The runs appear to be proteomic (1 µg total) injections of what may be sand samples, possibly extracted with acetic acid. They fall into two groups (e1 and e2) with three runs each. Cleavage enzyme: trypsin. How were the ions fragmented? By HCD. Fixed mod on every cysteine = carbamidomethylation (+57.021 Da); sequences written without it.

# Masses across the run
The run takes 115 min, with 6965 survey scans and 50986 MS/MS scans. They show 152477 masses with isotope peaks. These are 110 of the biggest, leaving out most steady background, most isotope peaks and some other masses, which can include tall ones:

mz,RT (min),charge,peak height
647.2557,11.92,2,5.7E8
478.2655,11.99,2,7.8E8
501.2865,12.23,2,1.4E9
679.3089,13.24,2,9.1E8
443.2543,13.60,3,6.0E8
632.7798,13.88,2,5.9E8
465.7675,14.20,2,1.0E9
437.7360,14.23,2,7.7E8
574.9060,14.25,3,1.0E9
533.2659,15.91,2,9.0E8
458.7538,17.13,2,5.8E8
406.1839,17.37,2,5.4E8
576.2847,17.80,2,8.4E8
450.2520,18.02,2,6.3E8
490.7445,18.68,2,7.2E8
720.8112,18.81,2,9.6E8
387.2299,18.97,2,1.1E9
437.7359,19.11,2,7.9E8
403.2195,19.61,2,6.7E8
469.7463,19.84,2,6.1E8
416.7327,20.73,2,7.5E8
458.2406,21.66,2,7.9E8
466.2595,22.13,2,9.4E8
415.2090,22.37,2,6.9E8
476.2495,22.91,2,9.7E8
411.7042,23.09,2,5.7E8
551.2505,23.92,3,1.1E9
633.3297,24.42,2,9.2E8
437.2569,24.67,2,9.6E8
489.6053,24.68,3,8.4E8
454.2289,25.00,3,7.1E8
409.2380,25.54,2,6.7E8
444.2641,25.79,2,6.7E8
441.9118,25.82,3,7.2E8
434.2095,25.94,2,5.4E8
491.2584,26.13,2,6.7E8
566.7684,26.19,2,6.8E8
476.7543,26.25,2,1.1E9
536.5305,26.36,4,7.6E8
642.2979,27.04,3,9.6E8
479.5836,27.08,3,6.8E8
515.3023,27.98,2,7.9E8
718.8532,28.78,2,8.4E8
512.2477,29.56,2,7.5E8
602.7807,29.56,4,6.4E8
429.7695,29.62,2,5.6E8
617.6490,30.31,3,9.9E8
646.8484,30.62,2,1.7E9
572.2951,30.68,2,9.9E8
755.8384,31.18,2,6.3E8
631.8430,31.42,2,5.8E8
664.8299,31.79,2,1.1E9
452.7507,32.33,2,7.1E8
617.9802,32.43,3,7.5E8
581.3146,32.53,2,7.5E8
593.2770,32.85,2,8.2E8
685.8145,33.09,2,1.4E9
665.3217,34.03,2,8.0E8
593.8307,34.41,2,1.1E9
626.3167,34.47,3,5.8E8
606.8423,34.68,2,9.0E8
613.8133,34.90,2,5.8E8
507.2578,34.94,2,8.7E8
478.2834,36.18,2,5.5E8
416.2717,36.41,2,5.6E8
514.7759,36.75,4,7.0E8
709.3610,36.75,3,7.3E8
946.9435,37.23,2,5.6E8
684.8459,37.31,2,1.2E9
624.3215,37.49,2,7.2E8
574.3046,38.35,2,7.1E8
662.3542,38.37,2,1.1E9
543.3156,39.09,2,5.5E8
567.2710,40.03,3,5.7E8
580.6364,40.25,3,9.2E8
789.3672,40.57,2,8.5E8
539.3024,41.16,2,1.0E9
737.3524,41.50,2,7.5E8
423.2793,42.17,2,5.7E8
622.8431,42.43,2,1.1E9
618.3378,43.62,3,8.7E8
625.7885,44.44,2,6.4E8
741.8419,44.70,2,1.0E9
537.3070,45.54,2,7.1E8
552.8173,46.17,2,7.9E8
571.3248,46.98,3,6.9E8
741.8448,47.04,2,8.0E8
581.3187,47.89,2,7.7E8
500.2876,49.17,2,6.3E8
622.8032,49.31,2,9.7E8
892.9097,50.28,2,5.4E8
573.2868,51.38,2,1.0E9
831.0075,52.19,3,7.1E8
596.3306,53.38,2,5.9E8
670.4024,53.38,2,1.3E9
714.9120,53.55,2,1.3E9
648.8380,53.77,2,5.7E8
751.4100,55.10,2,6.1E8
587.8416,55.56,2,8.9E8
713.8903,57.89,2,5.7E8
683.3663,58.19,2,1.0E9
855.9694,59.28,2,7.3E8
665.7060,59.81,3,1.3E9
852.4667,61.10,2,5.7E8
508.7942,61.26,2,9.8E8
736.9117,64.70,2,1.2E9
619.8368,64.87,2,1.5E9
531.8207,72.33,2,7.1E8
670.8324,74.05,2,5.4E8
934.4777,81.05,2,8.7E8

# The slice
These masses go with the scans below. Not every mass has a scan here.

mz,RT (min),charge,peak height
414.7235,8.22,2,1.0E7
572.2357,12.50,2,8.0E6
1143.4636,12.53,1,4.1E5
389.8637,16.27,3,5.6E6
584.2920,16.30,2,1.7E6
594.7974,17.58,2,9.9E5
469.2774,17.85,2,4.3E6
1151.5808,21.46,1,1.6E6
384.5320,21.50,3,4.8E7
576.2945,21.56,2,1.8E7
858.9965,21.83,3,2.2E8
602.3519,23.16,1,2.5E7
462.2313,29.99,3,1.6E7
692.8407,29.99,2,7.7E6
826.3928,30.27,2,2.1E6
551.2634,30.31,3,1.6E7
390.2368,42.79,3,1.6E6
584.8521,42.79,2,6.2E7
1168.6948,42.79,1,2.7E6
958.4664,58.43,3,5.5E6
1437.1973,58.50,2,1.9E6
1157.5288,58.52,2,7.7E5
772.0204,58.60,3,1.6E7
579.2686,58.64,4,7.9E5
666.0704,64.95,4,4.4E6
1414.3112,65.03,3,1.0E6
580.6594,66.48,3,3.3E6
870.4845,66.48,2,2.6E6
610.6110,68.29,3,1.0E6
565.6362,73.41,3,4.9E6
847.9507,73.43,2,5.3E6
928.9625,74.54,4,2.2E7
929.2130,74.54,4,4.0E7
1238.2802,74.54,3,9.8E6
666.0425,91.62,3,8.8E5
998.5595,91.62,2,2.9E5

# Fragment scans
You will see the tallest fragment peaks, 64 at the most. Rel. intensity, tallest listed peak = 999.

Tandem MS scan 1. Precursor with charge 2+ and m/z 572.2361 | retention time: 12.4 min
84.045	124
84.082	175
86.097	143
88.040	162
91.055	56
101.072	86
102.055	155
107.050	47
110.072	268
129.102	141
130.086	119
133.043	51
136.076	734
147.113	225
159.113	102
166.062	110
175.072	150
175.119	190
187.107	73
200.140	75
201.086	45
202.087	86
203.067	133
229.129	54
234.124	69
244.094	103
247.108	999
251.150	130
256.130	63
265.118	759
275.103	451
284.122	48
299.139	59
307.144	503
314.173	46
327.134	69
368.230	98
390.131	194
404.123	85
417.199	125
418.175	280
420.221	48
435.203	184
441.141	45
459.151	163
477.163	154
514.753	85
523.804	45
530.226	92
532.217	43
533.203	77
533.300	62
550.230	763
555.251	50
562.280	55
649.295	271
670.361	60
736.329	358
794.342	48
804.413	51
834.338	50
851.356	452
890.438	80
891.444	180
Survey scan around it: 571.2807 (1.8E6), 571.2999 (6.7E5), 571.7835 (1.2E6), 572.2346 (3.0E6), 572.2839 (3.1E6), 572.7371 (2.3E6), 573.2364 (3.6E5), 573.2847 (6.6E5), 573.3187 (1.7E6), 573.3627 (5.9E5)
Ions assigned:
147.113	y1 +K
307.144	y2 +C
435.203	y3 +Q
550.230	y4 +D
649.295	y5 +V
736.329	y6 +S
851.356	y7 +D
129.102	y1-18
130.086	y1-17
418.175	y3-17
532.217	y4-18
533.203	y4-17
834.338	y7-17
275.103	b2-18
390.131	b3-18
477.163	b4-18
102.055	a1
265.118	a2
159.113	internal SV-28
175.072	internal DS-28
187.107	internal SV
203.067	internal DS
244.094	internal DQ
404.123	internal DQC
84.045	E-18 immonium
84.082	K-17 immonium
88.040	D immonium
101.072	Q immonium
133.043	C(cam) immonium
136.076	Y immonium
Top hit: EYDSVDQCK, probability 99%

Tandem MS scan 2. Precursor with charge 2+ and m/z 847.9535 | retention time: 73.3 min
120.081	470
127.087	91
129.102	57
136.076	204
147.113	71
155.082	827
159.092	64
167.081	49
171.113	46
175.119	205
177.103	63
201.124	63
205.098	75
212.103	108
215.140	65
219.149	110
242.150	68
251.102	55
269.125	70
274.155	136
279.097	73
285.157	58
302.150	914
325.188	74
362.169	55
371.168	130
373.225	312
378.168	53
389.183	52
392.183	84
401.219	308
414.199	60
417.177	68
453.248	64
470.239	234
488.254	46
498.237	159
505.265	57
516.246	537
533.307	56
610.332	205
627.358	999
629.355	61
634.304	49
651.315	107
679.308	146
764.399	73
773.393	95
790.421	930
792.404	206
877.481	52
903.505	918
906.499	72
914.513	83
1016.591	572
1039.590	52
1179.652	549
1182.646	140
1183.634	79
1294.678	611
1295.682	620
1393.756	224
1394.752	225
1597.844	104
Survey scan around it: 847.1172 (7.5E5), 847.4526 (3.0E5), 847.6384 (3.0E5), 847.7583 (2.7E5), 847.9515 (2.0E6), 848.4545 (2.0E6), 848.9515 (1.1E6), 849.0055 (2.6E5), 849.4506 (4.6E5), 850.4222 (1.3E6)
Ions assigned:
175.119	y1 +R
627.358	y5
790.421	y6 +Y
903.505	y7 +L
1016.591	y8 +L
1179.652	y9 +Y
1294.678	y10 +D
1393.756	y11 +V
1597.844	y13 +GF
155.082	b2 +PG
302.150	b3 +F
401.219	b4 +V
516.246	b5 +D
679.308	b6 +Y
610.332	y5-17
773.393	y6-17
498.237	b5-18
127.087	a2
274.155	a3
373.225	a4
488.254	a5
651.315	a6
177.103	internal GF-28
205.098	internal GF
212.103	internal PN
242.150	internal IQ
251.102	internal DY-28
279.097	internal DY
325.188	internal PNI
362.169	internal FVD
378.168	internal VDY
392.183	internal DYL
453.248	internal PNIQ
505.265	internal DYLL
120.081	F immonium
136.076	Y immonium
1295.682	y10 iso1
1394.752	y11 iso1
Top hit: PGFVDYLLYPNIQR, probability 98%

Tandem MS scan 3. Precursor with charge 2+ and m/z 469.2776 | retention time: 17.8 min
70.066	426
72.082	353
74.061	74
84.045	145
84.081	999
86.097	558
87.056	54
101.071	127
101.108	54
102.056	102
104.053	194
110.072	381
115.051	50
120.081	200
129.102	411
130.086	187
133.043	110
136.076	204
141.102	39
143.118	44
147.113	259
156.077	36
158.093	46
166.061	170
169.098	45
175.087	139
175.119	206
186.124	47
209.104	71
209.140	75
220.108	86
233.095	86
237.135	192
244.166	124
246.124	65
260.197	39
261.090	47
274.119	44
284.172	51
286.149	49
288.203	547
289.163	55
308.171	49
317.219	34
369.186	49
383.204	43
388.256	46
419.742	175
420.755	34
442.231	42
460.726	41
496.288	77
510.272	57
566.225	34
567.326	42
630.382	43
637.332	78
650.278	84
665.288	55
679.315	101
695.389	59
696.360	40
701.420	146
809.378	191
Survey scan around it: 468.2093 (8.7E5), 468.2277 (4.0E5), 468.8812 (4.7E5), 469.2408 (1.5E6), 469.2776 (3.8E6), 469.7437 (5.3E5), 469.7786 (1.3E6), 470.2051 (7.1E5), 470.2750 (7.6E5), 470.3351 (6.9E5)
Ions assigned:
147.113	y1 +K
260.197	y2 +I
317.219	y3 +G
388.256	y4 +A
630.382	y6 +LE
701.420	y7 +A
419.742	y8^2 +H
237.135	b2 +VH
308.171	b3 +A
129.102	y1-18
130.086	y1-17
209.140	a2
72.082	V immonium
84.045	E-18 immonium
84.081	K-17 immonium
86.097	L/I immonium
101.108	K immonium
102.056	E immonium
110.072	H immonium
Top hit: VHALEAGIK, probability 99%

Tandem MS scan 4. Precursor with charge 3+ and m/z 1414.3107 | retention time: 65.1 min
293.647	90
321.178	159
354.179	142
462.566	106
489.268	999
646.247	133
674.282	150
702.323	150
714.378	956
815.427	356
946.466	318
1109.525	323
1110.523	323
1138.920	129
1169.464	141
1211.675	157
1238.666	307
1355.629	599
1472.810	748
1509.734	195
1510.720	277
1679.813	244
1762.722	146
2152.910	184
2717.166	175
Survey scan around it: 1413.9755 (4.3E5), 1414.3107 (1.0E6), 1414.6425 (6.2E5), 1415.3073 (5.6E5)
Ions assigned:
321.178	y3 +SSK
489.268	y5 +PA
714.378	y7 +PQ
815.427	y8 +T
946.466	y9 +M
1109.525	y10 +Y
1509.734	y14
702.323	b7
354.179	internal PAGQ
1110.523	y10 iso1
Top hit: AYNPAGQGSFDTNSCNTIQNAYNAGLGTEIYMTPQPASSK at M+2, probability 45%; alternatively anything else, probability 55%

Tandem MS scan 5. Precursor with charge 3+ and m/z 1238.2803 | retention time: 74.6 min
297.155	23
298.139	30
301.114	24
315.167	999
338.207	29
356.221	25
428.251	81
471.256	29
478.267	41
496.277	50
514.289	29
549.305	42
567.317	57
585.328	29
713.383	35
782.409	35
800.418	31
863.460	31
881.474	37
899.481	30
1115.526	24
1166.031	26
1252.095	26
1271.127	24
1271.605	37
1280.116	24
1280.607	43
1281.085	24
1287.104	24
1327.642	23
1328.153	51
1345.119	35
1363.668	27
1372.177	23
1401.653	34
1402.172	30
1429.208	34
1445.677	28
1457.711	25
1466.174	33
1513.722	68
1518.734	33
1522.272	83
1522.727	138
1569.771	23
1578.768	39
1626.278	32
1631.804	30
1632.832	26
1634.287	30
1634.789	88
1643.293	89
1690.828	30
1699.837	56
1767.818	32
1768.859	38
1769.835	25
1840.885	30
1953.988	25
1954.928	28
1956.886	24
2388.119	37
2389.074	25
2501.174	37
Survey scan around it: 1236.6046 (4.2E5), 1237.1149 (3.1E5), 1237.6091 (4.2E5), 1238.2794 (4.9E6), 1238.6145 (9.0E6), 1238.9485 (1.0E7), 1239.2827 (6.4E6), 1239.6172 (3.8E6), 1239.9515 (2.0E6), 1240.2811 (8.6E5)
Ions assigned:
315.167	y3 +PAQ
428.251	y4 +I
356.221	b3 +EIL
514.289	b5 +GT
585.328	b6 +A
713.383	b7 +Q
800.418	b8 +S
899.481	b9 +V
1767.818	b17
1115.526	b21^2
1280.116	b24^2 +IES
1372.177	b26^2 +IA
1429.208	b27^2 +N
1457.711	b28^2 +G
1578.768	b30^2 +EI
1643.293	b31^2 +E
1699.837	b32^2 +I
297.155	y3-18
298.139	y3-17
338.207	b3-18
496.277	b5-18
567.317	b6-18
782.409	b8-18
881.474	b9-18
1271.127	b24-18^2
1271.605	b24-17^2
1327.642	b25-18^2
1328.153	b25-17^2
1363.668	b26-17^2
1513.722	b29-17^2
1569.771	b30-18^2
1634.287	b31-18^2
1634.789	b31-17^2
1690.828	b32-18^2
301.114	internal DGQ
Top hit: EILGTAQSVGCTIDGQHPHDIIESIANGEIEIPAQ, probability 90%

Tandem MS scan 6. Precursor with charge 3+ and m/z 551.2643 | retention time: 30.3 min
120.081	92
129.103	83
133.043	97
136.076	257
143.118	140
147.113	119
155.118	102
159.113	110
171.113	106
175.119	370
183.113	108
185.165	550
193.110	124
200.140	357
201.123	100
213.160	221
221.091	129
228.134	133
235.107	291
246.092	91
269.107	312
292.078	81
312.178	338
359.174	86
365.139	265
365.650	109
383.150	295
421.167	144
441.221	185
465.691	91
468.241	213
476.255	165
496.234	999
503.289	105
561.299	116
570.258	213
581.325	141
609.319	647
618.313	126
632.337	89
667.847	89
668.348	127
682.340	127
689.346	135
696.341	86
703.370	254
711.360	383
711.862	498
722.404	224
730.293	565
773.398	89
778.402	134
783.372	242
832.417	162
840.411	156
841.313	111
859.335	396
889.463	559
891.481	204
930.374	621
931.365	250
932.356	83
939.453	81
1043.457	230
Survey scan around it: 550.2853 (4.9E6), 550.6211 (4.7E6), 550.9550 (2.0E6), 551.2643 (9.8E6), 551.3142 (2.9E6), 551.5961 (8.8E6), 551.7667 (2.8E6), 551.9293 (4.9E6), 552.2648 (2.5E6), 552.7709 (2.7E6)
Ions assigned:
175.119	y1 +R
312.178	y2 +H
441.221	y3 +E
570.258	y4 +E
730.293	y5 +C
365.650	y5^2
859.335	y6 +E
930.374	y7 +A
465.691	y7^2
1043.457	y8 +L
269.107	b2 +HM
383.150	b3 +N
496.234	b4 +I
609.319	b5 +L
722.404	b6 +L
421.167	y6-18^2
365.139	b3-18
468.241	a4
581.325	a5
200.140	internal NI-28
228.134	internal NI
246.092	internal MN
359.174	internal MNI
133.043	C(cam) immonium
Top hit: HMNILLAECEEHR, probability 99%

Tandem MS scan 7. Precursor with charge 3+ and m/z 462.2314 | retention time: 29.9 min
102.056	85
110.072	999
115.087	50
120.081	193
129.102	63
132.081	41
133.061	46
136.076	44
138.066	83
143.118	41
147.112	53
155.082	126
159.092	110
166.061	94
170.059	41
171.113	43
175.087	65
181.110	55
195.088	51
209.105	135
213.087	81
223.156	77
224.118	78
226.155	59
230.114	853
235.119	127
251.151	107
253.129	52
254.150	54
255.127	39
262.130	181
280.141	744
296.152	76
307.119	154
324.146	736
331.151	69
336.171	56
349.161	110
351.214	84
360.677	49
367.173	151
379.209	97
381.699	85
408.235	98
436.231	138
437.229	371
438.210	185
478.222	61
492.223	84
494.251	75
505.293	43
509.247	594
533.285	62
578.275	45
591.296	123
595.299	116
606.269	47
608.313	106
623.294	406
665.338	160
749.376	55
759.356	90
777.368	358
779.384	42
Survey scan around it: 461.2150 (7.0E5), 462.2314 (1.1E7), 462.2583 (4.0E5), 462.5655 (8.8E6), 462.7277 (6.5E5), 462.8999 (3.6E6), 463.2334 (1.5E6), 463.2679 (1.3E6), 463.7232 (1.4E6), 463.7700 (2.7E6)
Ions assigned:
133.061	y1 +N
230.114	y2 +P
367.173	y3 +H
438.210	y4 +A
509.247	y5 +A
255.127	y5^2
608.313	y6 +V
665.338	y7 +G
381.699	y8^2 +P
324.146	b2 +WH
437.229	b3 +I
494.251	b4 +G
623.294	b5 +E
360.677	b6^2 +P
777.368	b7 +G
213.087	y2-17
349.161	y3-18
492.223	y5-17
759.356	b7-18
296.152	a2
595.299	a5
749.376	a7
143.118	internal IG-28
155.082	internal PG
171.113	internal IG
181.110	internal AH-28
209.105	internal AH
223.156	internal HI-28
235.119	internal HP
251.151	internal HI
254.150	internal PGV
280.141	internal AAH
379.209	internal VAAH
533.285	internal PGVAAH
102.056	E immonium
110.072	H immonium
159.092	W immonium
Top hit: WHIGEPGVAAHPN, probability 99%

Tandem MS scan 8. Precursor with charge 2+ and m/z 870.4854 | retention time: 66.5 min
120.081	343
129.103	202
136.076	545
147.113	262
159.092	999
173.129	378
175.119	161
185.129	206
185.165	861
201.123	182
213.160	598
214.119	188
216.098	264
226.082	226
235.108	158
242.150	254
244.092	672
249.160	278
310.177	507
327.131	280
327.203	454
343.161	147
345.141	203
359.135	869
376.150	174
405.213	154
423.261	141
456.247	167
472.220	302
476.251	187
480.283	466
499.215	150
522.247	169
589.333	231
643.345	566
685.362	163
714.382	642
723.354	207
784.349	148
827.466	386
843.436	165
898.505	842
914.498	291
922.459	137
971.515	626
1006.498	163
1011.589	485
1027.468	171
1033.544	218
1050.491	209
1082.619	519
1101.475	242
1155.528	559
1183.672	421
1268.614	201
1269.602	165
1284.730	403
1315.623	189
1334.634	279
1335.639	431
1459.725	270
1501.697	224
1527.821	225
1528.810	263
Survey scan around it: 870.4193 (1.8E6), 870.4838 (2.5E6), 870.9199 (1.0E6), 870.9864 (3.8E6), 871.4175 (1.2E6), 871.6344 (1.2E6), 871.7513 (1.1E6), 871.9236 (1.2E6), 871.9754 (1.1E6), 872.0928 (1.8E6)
Ions assigned:
147.113	y1 +K
310.177	y2 +Y
423.261	y3 +I
480.283	y4 +G
643.345	y5 +Y
714.382	y6 +A
827.466	y7 +L
898.505	y8 +A
1011.589	y9 +I
1082.619	y10 +A
1183.672	y11 +T
1284.730	y12 +T
1527.821	y14 +NE
213.160	b2 +IV
327.203	b3 +N
456.247	b4 +E
129.103	y1-18
185.165	a2
185.129	internal AI
214.119	internal VN
216.098	internal NE-28
226.082	internal NE-18
235.108	internal AY
244.092	internal NE
327.131	internal NET-18
343.161	internal VNE
345.141	internal NET
405.213	internal LAYG
136.076	Y immonium
Top hit: IVNETTAIALAYGIYK, probability 99%
Further peaks fit a co-eluting peptide: DGWLIGAAATFDSSSNK (2+, m/z 870.41): b3 359.135, b4 472.220, y7 784.349, y10 1027.468, y12 1155.528, y13 1268.614

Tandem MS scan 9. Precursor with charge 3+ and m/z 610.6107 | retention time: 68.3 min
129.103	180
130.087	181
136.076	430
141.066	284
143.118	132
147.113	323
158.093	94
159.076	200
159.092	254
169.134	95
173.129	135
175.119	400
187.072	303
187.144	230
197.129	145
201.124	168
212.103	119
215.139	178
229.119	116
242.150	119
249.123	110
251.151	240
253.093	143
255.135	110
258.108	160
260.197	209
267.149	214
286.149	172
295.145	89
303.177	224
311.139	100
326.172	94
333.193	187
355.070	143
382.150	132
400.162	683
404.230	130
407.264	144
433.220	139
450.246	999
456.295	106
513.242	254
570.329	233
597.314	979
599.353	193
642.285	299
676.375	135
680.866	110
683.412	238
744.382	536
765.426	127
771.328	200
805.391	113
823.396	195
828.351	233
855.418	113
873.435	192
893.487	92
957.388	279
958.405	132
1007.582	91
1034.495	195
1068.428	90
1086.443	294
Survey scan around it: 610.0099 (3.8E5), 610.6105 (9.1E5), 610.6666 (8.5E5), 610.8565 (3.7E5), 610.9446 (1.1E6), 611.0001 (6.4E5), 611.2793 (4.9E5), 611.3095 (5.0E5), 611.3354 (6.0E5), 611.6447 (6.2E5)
Ions assigned:
175.119	y1 +R
303.177	y2 +Q
450.246	y3 +F
597.314	y4 +F
744.382	y5 +F
873.435	y6 +E
400.162	b3 +DFH
513.242	b4 +L
642.285	b5 +E
771.328	b6 +E
828.351	b7 +G
957.388	b8 +E
1086.443	b9 +E
158.093	y1-17
286.149	y2-17
433.220	y3-17
855.418	y6-18
382.150	b3-18
1068.428	b9-18
159.076	internal EG-28
187.072	internal EG
251.151	internal HL
267.149	internal FF-28
295.145	internal FF
Top hit: DFHLEEGEEFFFQR, probability 99%

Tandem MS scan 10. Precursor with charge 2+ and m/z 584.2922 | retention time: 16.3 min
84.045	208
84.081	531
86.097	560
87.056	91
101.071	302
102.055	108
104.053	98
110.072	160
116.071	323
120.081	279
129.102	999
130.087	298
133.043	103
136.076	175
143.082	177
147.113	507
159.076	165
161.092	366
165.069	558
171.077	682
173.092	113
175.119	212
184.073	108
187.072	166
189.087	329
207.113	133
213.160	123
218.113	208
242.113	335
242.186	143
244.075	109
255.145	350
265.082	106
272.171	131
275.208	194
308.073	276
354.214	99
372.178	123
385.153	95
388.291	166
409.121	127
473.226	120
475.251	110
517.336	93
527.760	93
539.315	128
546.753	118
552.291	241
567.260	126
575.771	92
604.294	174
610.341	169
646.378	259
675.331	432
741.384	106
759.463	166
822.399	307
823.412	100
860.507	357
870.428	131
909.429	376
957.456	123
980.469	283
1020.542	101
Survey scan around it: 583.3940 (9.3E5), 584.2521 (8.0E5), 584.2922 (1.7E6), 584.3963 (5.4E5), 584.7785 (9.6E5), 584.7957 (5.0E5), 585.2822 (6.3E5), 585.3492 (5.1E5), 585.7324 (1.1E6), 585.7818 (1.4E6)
Ions assigned:
147.113	y1 +K
275.208	y2 +K
388.291	y3 +L
517.336	y4 +E
646.378	y5 +E
759.463	y6 +I
860.507	y7 +T
1020.542	y8 +C
308.073	b2 +M[+15.9949]C
409.121	b3 +T
129.102	y1-18
130.087	y1-17
244.075	b2-64
552.291	prec-64^2
575.771	prec-17^2
372.178	internal IEE
473.226	internal TIEE
84.045	E-18 immonium
84.081	K-17 immonium
86.097	L/I immonium
102.055	E immonium
104.053	M immonium
133.043	C(cam) immonium
Top hit: M[+15.9949]CTIEELKK, probability 99%

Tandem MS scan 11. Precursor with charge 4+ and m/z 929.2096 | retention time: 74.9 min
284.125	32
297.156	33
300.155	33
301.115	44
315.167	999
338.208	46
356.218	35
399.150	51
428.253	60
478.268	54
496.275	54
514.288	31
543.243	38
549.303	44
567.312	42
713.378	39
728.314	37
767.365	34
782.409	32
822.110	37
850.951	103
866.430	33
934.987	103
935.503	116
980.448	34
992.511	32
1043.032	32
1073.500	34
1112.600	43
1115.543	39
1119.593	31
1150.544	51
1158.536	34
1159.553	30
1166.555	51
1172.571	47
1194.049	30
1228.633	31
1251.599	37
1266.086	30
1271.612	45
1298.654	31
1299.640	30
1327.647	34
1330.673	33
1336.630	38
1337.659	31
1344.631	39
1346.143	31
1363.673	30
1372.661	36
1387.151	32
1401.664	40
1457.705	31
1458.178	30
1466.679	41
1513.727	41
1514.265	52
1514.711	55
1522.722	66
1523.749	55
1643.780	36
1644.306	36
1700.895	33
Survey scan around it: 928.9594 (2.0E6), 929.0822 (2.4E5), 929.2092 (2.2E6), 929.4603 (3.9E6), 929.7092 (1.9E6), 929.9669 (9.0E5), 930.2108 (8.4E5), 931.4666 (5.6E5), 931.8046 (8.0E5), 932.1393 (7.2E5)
Ions assigned:
315.167	y3 +PAQ
428.253	y4 +I
1299.640	y24^2
1457.705	y27^2 +VGC
356.218	b3 +EIL
514.288	b5 +GT
713.378	b7 +AQ
1330.673	b13
1115.543	b21^2
1336.630	b25^2
1458.178	b28^2 +AN[+0.9840]G
1522.722	b29^2 +E
1643.780	b31^2 +IE
297.156	y3-18
338.208	b3-18
496.275	b5-18
567.312	b6-18
782.409	b8-18
1271.612	b24-17^2
1327.647	b25-18^2
1363.673	b26-17^2
1513.727	b29-18^2
300.155	internal IAN[+0.9840]
301.115	internal DGQ
Top hit: EILGTAQSVGCTIDGQHPHDIIESIAN[+0.9840]GEIEIPAQ, probability 30%; alternatively EILGTAQSVGCTIDGQ[+0.9840]HPHDIIESIANGEIEIPAQ, probability 10%; alternatively anything else, probability 60%
Localization is not certain.

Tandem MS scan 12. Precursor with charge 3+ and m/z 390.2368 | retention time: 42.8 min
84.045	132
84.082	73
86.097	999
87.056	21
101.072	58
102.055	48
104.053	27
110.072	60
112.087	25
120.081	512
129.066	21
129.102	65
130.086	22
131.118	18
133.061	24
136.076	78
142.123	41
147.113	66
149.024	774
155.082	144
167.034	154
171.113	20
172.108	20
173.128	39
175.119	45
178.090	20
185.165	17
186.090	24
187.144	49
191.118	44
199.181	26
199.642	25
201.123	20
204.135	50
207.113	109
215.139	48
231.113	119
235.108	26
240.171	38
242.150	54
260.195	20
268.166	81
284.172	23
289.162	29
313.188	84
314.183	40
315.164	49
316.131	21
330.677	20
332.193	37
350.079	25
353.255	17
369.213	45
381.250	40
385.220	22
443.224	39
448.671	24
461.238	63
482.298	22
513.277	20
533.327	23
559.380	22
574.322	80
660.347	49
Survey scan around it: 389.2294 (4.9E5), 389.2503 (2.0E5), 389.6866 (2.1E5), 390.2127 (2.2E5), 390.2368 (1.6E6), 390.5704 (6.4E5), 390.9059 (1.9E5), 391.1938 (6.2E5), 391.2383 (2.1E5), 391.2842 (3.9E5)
Ions assigned:
147.113	y1 +K
204.135	y2 +G
332.193	y3 +Q
461.238	y4 +E
574.322	y5 +L
215.139	b2 +IT
369.213	b4 +PG
482.298	b5 +I
129.102	y1-18
130.086	y1-17
314.183	y3-18
315.164	y3-17
443.224	y4-18
187.144	a2
268.166	internal PGI
381.250	internal PGIL
84.045	E-18 immonium
84.082	K-17 immonium
86.097	L/I immonium
101.072	Q immonium
102.055	E immonium
Top hit: ITPGILLEQGK, probability 99%

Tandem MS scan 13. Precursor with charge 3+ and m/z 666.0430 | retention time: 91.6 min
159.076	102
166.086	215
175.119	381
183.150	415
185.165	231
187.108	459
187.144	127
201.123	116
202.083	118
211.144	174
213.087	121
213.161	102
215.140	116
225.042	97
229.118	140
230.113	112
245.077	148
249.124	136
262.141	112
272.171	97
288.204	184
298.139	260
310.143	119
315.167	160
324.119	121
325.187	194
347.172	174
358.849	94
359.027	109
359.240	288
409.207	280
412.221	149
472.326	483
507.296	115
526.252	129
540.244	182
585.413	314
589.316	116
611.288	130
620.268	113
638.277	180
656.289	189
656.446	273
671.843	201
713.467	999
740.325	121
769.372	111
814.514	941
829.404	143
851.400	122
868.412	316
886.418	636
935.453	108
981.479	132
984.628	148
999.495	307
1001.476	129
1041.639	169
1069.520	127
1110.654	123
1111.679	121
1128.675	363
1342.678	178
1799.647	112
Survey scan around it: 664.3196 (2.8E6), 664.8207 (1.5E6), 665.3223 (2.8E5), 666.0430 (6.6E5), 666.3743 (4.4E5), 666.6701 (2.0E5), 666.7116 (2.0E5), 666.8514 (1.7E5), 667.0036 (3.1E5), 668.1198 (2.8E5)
Ions assigned:
175.119	y1 +R
288.204	y2 +I
359.240	y3 +A
472.326	y4 +L
585.413	y5 +L
656.446	y6 +A
713.467	y7 +G
814.514	y8 +T
984.628	y10 +GL
1041.639	y11 +G
1128.675	y12 +S
245.077	b2 +ED
656.289	b6
769.372	b7 +I
1069.520	b11
1110.654	y12-18
324.119	b3-18
638.277	b6-18
159.076	internal TG
183.150	internal PI-28
185.165	internal IV-28
187.108	internal VS
201.123	internal SI
202.083	internal NS
211.144	internal PI
213.087	internal DP
213.161	internal IV
230.113	internal TGA
315.167	internal INS
325.187	internal PIN
412.221	internal PINS
Top hit: EDPINSIVSGGLTGALLAIR, probability 99%
Further peaks fit a co-eluting peptide: LTGTDPEATIIGAFAMFDK (3+, m/z 666.67): b2 215.140, y2 262.141, y3 409.207, y5 611.288, b9 886.418, b10 999.495

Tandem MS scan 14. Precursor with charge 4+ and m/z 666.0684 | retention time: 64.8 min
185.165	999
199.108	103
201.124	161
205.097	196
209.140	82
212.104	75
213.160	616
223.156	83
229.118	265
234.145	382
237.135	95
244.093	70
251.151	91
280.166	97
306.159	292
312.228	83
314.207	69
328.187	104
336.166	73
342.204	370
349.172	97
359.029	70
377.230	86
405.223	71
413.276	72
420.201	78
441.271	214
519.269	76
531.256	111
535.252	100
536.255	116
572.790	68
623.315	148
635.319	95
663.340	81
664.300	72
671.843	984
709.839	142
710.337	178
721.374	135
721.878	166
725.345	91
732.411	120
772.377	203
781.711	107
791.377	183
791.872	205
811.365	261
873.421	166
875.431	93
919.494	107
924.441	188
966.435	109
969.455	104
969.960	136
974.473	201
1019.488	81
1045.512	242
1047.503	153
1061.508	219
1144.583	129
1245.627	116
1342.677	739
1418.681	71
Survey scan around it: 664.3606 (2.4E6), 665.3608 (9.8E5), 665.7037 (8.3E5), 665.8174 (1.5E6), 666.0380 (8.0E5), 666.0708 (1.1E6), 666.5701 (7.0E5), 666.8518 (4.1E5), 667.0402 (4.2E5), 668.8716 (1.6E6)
Ions assigned:
234.145	y2 +SK
349.172	y3 +D
535.252	y4 +W
664.300	y5 +E
811.365	y6 +F
924.441	y7 +I
1061.508	y8 +H
531.256	y8^2
1418.681	y12
709.839	y12^2
791.377	y13^2 +Y
969.455	y17^2
725.345	y19^3 +HV
205.097	b2 +GF
966.435	b10
791.872	b16-17^2
244.093	internal GEG
306.159	internal PAH
405.223	internal PAHV
420.201	internal NPAH
536.255	y4 iso1
710.337	y12^2 iso1
969.960	y17^2 iso1
Top hit: GFNPAHVGEGLYGNSVHIFEWDSK at M+1, probability 65%; alternatively GFN[+0.9840]PAHVGEGLYGNSVHIFEWDSK, probability 10%; alternatively GFNPAHVGEGLYGN[+0.9840]SVHIFEWDSK, probability 5%; alternatively anything else, probability 20%

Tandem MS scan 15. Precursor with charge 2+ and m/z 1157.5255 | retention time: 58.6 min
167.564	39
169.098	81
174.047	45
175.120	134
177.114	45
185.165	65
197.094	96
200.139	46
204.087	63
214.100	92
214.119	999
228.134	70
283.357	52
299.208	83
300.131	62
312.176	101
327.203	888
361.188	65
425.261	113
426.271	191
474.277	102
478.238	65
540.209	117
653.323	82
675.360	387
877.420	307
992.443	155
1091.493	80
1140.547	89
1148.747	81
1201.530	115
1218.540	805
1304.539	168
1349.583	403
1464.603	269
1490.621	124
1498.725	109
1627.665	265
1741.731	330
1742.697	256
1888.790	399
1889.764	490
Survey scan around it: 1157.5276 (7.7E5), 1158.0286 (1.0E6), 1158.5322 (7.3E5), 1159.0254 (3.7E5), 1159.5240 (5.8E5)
Ions assigned:
175.120	y1 +R
312.176	y2 +H
425.261	y3 +L
675.360	y5 +SY
877.420	y7 +SD
992.443	y8 +D
1218.540	y10 +PE
1349.583	y11 +M
1464.603	y12 +D
1627.665	y13 +Y
1741.731	y14 +N
1888.790	y15 +F
214.119	b2 +VN
327.203	b3 +I
426.271	b4 +V
1889.764	b16
1201.530	y10-17
197.094	b2-17
299.208	a3
200.139	internal NI-28
228.134	internal NI
361.188	internal VFN
540.209	internal FNYD
Top hit: VNIVFNYDMPEDSDSYLHR, probability 99%

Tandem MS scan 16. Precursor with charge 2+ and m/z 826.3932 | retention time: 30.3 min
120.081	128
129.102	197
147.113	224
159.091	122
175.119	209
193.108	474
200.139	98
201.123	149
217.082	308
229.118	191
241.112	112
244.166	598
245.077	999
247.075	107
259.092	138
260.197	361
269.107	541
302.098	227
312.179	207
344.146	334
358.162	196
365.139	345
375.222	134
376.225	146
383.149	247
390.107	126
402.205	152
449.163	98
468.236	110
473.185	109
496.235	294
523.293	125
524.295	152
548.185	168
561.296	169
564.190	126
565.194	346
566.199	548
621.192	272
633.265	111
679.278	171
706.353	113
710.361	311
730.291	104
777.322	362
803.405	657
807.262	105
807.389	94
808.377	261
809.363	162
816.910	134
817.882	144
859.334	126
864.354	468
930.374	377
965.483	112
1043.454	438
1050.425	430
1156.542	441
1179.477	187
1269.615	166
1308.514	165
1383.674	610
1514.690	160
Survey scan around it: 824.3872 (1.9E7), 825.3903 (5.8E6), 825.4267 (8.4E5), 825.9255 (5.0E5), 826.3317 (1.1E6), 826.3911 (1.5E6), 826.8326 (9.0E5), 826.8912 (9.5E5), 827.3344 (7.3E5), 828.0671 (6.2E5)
The same neutral mass as scan 6, at another charge and at about the same time. The peaks in common include scan 6's b3, b4, y1, y2, y5, y6, y7 and y8.
Ions assigned:
175.119	y1 +R
312.179	y2 +H
730.291	y5 +CEE
859.334	y6 +E
930.374	y7 +A
1043.454	y8 +L
1156.542	y9 +L
1269.615	y10 +I
1383.674	y11 +N
1514.690	y12 +M
269.107	b2 +HM
383.149	b3 +N
496.235	b4 +I
365.139	b3-18
241.112	a2
468.236	a4
817.882	prec-17^2
Top hit: HMNILLAECEEHR, probability 99%
Further peaks fit a co-eluting peptide: DEVEEWSGSCNDPK (2+, m/z 826.33): y1 147.113, y2 244.166, b2 245.077, b3 344.146, b4 473.185, y5 633.265, y7 777.322, y8 864.354, y9 1050.425, y10 1179.477, y11 1308.514

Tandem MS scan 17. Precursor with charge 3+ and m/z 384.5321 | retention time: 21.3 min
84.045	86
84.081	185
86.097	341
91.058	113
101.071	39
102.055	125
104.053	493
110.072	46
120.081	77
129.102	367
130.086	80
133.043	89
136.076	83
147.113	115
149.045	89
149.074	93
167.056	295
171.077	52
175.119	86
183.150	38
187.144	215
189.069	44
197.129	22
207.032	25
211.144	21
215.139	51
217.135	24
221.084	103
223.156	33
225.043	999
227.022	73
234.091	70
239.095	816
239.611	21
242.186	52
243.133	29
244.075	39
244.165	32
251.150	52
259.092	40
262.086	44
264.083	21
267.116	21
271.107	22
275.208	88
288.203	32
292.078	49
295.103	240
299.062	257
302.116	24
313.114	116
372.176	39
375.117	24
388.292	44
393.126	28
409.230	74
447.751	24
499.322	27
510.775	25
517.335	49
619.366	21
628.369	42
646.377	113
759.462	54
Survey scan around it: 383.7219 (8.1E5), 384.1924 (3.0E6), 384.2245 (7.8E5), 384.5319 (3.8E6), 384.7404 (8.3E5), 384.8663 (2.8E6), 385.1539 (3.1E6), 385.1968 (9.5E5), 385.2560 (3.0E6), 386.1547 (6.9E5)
Against scan 10, this peptide measures about 16.00 Da lighter. The peaks in common include scan 10's y1, y2, y3, y4, y5 and y6. Moved by the same mass: scan 10's b2 to 292.078, b3 to 393.126.
Ions assigned:
147.113	y1 +K
275.208	y2 +K
388.292	y3 +L
517.335	y4 +E
646.377	y5 +E
759.462	y6 +I
510.775	y8^2 +CT
292.078	b2 +MC
393.126	b3 +T
129.102	y1-18
130.086	y1-17
499.322	y4-18
628.369	y5-18
375.117	b3-18
264.083	a2
372.176	internal IEE
84.045	E-18 immonium
84.081	K-17 immonium
86.097	L/I immonium
102.055	E immonium
104.053	M immonium
133.043	C(cam) immonium
Top hit: MCTIEELKK, probability 99%

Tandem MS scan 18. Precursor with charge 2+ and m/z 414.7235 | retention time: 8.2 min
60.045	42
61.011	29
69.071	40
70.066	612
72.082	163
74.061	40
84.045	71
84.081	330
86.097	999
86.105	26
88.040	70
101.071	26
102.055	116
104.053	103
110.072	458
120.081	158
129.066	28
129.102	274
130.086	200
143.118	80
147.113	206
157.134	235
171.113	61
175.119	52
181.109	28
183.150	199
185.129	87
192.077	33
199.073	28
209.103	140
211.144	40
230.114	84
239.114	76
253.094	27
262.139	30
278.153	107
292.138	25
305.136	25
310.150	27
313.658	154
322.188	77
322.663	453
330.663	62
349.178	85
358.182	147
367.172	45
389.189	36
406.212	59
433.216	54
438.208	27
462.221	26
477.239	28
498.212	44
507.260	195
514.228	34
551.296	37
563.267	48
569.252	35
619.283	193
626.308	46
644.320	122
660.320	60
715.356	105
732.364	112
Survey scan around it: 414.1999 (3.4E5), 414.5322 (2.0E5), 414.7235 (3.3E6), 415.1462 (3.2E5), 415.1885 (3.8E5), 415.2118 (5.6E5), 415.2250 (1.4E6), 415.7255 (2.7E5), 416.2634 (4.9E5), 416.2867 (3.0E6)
Ions assigned:
147.113	y1 +K
278.153	y2 +M
406.212	y3 +Q
507.260	y4 +T
644.320	y5 +H
322.663	y5^2
715.356	y6 +A
358.182	y6^2
185.129	b2 +IA
322.188	b3 +H
551.296	b5 +TQ
129.102	y1-18
130.086	y1-17
389.189	y3-17
626.308	y5-18
313.658	y5-18^2
349.178	y6-18^2
157.134	a2
181.109	internal AH-28
209.103	internal AH
230.114	internal TQ
239.114	internal HT
292.138	internal AHT-18
310.150	internal AHT
367.172	internal HTQ
438.208	internal AHTQ
498.212	internal HTQM
74.061	T immonium
84.045	Q-17 immonium
84.081	K-17 immonium
86.097	L/I immonium
101.071	Q immonium
104.053	M immonium
110.072	H immonium
Top hit: IAHTQMK, probability 99%

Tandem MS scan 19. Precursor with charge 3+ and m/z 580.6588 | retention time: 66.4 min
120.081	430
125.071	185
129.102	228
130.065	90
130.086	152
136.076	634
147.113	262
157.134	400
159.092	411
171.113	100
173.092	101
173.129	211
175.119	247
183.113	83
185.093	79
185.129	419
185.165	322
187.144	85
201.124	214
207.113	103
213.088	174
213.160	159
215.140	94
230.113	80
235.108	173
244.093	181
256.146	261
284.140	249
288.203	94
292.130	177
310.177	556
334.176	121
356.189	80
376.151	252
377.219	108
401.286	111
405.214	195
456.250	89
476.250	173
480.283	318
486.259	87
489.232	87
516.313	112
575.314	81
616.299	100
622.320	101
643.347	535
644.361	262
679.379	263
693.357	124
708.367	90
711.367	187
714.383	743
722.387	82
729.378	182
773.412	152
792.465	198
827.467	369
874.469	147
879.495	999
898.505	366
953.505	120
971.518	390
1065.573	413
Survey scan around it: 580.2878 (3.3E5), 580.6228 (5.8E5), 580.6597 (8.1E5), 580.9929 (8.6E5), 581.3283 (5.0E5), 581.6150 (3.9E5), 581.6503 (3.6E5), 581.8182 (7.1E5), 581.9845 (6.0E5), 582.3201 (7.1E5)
The same neutral mass as scan 8, in a different charge state and at about the same time. Shared peaks include that scan's b4, y1, y2, y4, y5, y6, y7 and y8.
Ions assigned:
147.113	y1 +K
310.177	y2 +Y
480.283	y4 +GI
643.347	y5 +Y
714.383	y6 +A
827.467	y7 +L
898.505	y8 +A
213.160	b2 +IV
456.250	b4 +NE
729.378	b7 +TTA
129.102	y1-18
130.086	y1-17
711.367	b7-18
185.165	a2
292.130	internal AYG
334.176	internal YGI
405.214	internal LAYG
136.076	Y immonium
Top hit: IVNETTAIALAYGIYK, probability 99%

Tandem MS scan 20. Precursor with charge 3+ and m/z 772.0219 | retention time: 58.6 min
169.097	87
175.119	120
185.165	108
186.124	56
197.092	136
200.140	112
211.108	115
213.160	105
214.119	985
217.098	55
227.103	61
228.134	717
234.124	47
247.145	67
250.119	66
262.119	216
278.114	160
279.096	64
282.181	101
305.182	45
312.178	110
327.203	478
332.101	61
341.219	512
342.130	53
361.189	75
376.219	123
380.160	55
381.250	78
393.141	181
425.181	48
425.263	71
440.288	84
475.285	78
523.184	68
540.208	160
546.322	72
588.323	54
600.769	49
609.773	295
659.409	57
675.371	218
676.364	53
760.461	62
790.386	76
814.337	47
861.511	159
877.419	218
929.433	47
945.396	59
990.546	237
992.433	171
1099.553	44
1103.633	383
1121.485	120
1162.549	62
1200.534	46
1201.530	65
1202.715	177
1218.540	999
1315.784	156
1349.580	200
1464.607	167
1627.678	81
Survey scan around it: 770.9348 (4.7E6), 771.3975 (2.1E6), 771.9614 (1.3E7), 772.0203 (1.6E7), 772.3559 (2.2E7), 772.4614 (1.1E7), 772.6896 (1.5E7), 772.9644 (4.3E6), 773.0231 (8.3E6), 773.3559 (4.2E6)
Same neutral mass as scan 15, at another charge and at about the same time. The peaks in common include that scan's y1, y2, y3, y7, y10, y11, y12 and y13.
Ions assigned:
175.119	y1 +R
312.178	y2 +H
425.263	y3 +L
588.323	y4 +Y
790.386	y6 +DS
877.419	y7 +S
1121.485	y9 +ED
1218.540	y10 +P
609.773	y10^2
1349.580	y11 +M
1464.607	y12 +D
1627.678	y13 +Y
814.337	y13^2
214.119	b2 +VN
327.203	b3 +I
1200.534	y10-18
600.769	y10-18^2
197.092	b2-17
186.124	a2
185.165	internal IV-28
213.160	internal IV
227.103	internal PE
234.124	internal FN-28
247.145	internal VF
250.119	internal NY-28
262.119	internal FN
278.114	internal NY
279.096	internal YD
342.130	internal PED
361.189	internal VFN
393.141	internal NYD
425.181	internal FNY
540.208	internal FNYD
1201.530	y10-18 iso1
Top hit: VNIVFNYDMPEDSDSYLHR, probability 99%
Further peaks fit a co-eluting peptide: VQLVIETTLAVAGTK (2+, m/z 771.96): b2 228.134, y3 305.182, b3 341.219, y4 376.219, b4 440.288, y5 475.285, y6 546.322, y7 659.409, y8 760.461, y9 861.511, y10 990.546, y11 1103.633, y13 1315.784

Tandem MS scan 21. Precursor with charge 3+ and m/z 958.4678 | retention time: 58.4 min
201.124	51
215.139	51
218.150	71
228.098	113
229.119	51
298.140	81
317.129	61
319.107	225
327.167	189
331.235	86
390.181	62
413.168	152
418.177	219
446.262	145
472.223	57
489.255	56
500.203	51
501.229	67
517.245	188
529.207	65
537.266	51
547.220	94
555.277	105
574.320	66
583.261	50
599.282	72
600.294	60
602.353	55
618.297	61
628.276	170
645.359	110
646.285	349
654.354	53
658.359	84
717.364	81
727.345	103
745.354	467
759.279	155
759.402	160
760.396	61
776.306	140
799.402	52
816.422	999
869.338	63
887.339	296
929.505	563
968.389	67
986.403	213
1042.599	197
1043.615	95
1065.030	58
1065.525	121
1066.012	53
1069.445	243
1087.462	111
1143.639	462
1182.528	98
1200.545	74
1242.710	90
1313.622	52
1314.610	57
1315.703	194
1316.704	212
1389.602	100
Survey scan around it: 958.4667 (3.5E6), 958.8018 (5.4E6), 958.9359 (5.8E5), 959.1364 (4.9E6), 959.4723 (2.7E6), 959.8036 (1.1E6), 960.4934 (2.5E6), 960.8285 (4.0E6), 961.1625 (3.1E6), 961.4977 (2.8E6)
Ions assigned:
218.150	y2 +AK
331.235	y3 +L
446.262	y4 +D
574.320	y5 +Q
645.359	y6 +A
759.402	y7 +N
816.422	y8 +G
929.505	y9 +I
1042.599	y10 +L
1143.639	y11 +T
1242.710	y12 +V
1065.030	y21^2
319.107	b3 +TGC
418.177	b4 +V
517.245	b5 +V
646.285	b6 +E
745.354	b7 +V
201.124	y2-17
799.402	y8-17
628.276	b6-18
727.345	b7-18
390.181	a4
618.297	a6
717.364	a7
215.139	internal TL
229.119	internal VE
298.140	internal PAE
317.129	internal GCV
413.168	internal PAED
500.203	internal PAEDS
1065.525	y21^2 iso1
Top hit: TGCVVEVPAEDSGSDQVTLIGNAQDLAK, probability 99%

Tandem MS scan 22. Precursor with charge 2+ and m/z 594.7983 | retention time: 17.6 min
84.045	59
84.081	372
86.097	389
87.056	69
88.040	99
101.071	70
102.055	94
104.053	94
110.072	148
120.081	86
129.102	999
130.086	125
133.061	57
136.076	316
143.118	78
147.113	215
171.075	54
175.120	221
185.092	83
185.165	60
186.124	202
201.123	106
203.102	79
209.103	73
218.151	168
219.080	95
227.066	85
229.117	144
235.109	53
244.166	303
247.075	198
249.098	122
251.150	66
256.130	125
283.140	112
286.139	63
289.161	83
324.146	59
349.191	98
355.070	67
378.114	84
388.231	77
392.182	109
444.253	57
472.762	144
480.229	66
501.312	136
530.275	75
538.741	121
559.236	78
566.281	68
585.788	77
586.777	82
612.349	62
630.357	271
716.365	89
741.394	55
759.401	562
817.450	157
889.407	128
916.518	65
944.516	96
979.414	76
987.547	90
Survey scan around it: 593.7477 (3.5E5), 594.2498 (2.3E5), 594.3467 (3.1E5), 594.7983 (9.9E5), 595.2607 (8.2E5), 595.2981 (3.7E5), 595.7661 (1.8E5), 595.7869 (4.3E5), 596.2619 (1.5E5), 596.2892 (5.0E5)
Ions assigned:
175.120	y1 +R
289.161	y2 +N
388.231	y3 +V
501.312	y4 +L
630.357	y5 +E
759.401	y6 +E
444.253	y7^2 +K
944.516	y8 +G
472.762	y8^2
530.275	y9^2 +D
559.236	b5
612.349	y5-18
741.394	y6-18
227.066	b2-18
392.182	b7-18^2
102.055	a1
585.788	prec-18^2
84.045	E-18 immonium
84.081	K-17 immonium
86.097	L/I immonium
87.056	N immonium
88.040	D immonium
Top hit: [+42.0106]-SDGKEELVNR, probability 99%

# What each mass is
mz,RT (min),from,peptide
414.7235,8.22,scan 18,IAHTQMK
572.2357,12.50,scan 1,EYDSVDQCK
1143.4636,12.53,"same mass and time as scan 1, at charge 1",EYDSVDQCK
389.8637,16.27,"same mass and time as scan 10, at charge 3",M[+15.9949]CTIEELKK
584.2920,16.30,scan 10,M[+15.9949]CTIEELKK
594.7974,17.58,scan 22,[+42.0106]-SDGKEELVNR
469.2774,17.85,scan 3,VHALEAGIK
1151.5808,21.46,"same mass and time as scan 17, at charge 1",MCTIEELKK
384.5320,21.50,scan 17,MCTIEELKK
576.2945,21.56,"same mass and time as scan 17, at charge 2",MCTIEELKK
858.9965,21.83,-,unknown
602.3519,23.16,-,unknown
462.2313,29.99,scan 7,WHIGEPGVAAHPN
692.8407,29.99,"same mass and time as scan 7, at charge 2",WHIGEPGVAAHPN
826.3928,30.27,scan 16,HMNILLAECEEHR
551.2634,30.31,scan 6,HMNILLAECEEHR
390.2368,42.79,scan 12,ITPGILLEQGK
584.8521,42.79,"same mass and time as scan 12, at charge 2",ITPGILLEQGK
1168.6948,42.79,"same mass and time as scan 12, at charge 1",ITPGILLEQGK
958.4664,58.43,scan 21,TGCVVEVPAEDSGSDQVTLIGNAQDLAK
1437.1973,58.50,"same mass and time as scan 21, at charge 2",TGCVVEVPAEDSGSDQVTLIGNAQDLAK
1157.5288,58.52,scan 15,VNIVFNYDMPEDSDSYLHR
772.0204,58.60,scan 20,VNIVFNYDMPEDSDSYLHR
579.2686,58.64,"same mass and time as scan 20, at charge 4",VNIVFNYDMPEDSDSYLHR
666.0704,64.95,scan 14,GFNPAHVGEGLYGNSVHIFEWDSK at M+1 (modification uncertain)
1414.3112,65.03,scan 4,AYNPAGQGSFDTNSCNTIQNAYNAGLGTEIYMTPQPASSK at M+2 (only a guess)
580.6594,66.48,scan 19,IVNETTAIALAYGIYK
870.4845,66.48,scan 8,IVNETTAIALAYGIYK
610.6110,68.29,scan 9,DFHLEEGEEFFFQR
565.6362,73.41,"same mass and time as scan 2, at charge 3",PGFVDYLLYPNIQR
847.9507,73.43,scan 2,PGFVDYLLYPNIQR
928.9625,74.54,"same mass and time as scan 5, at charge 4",EILGTAQSVGCTIDGQHPHDIIESIANGEIEIPAQ
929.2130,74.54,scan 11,EILGTAQSVGCTIDGQHPHDIIESIAN[+0.9840]GEIEIPAQ (only a guess)
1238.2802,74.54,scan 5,EILGTAQSVGCTIDGQHPHDIIESIANGEIEIPAQ
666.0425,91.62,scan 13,EDPINSIVSGGLTGALLAIR
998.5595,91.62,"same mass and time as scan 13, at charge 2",EDPINSIVSGGLTGALLAIR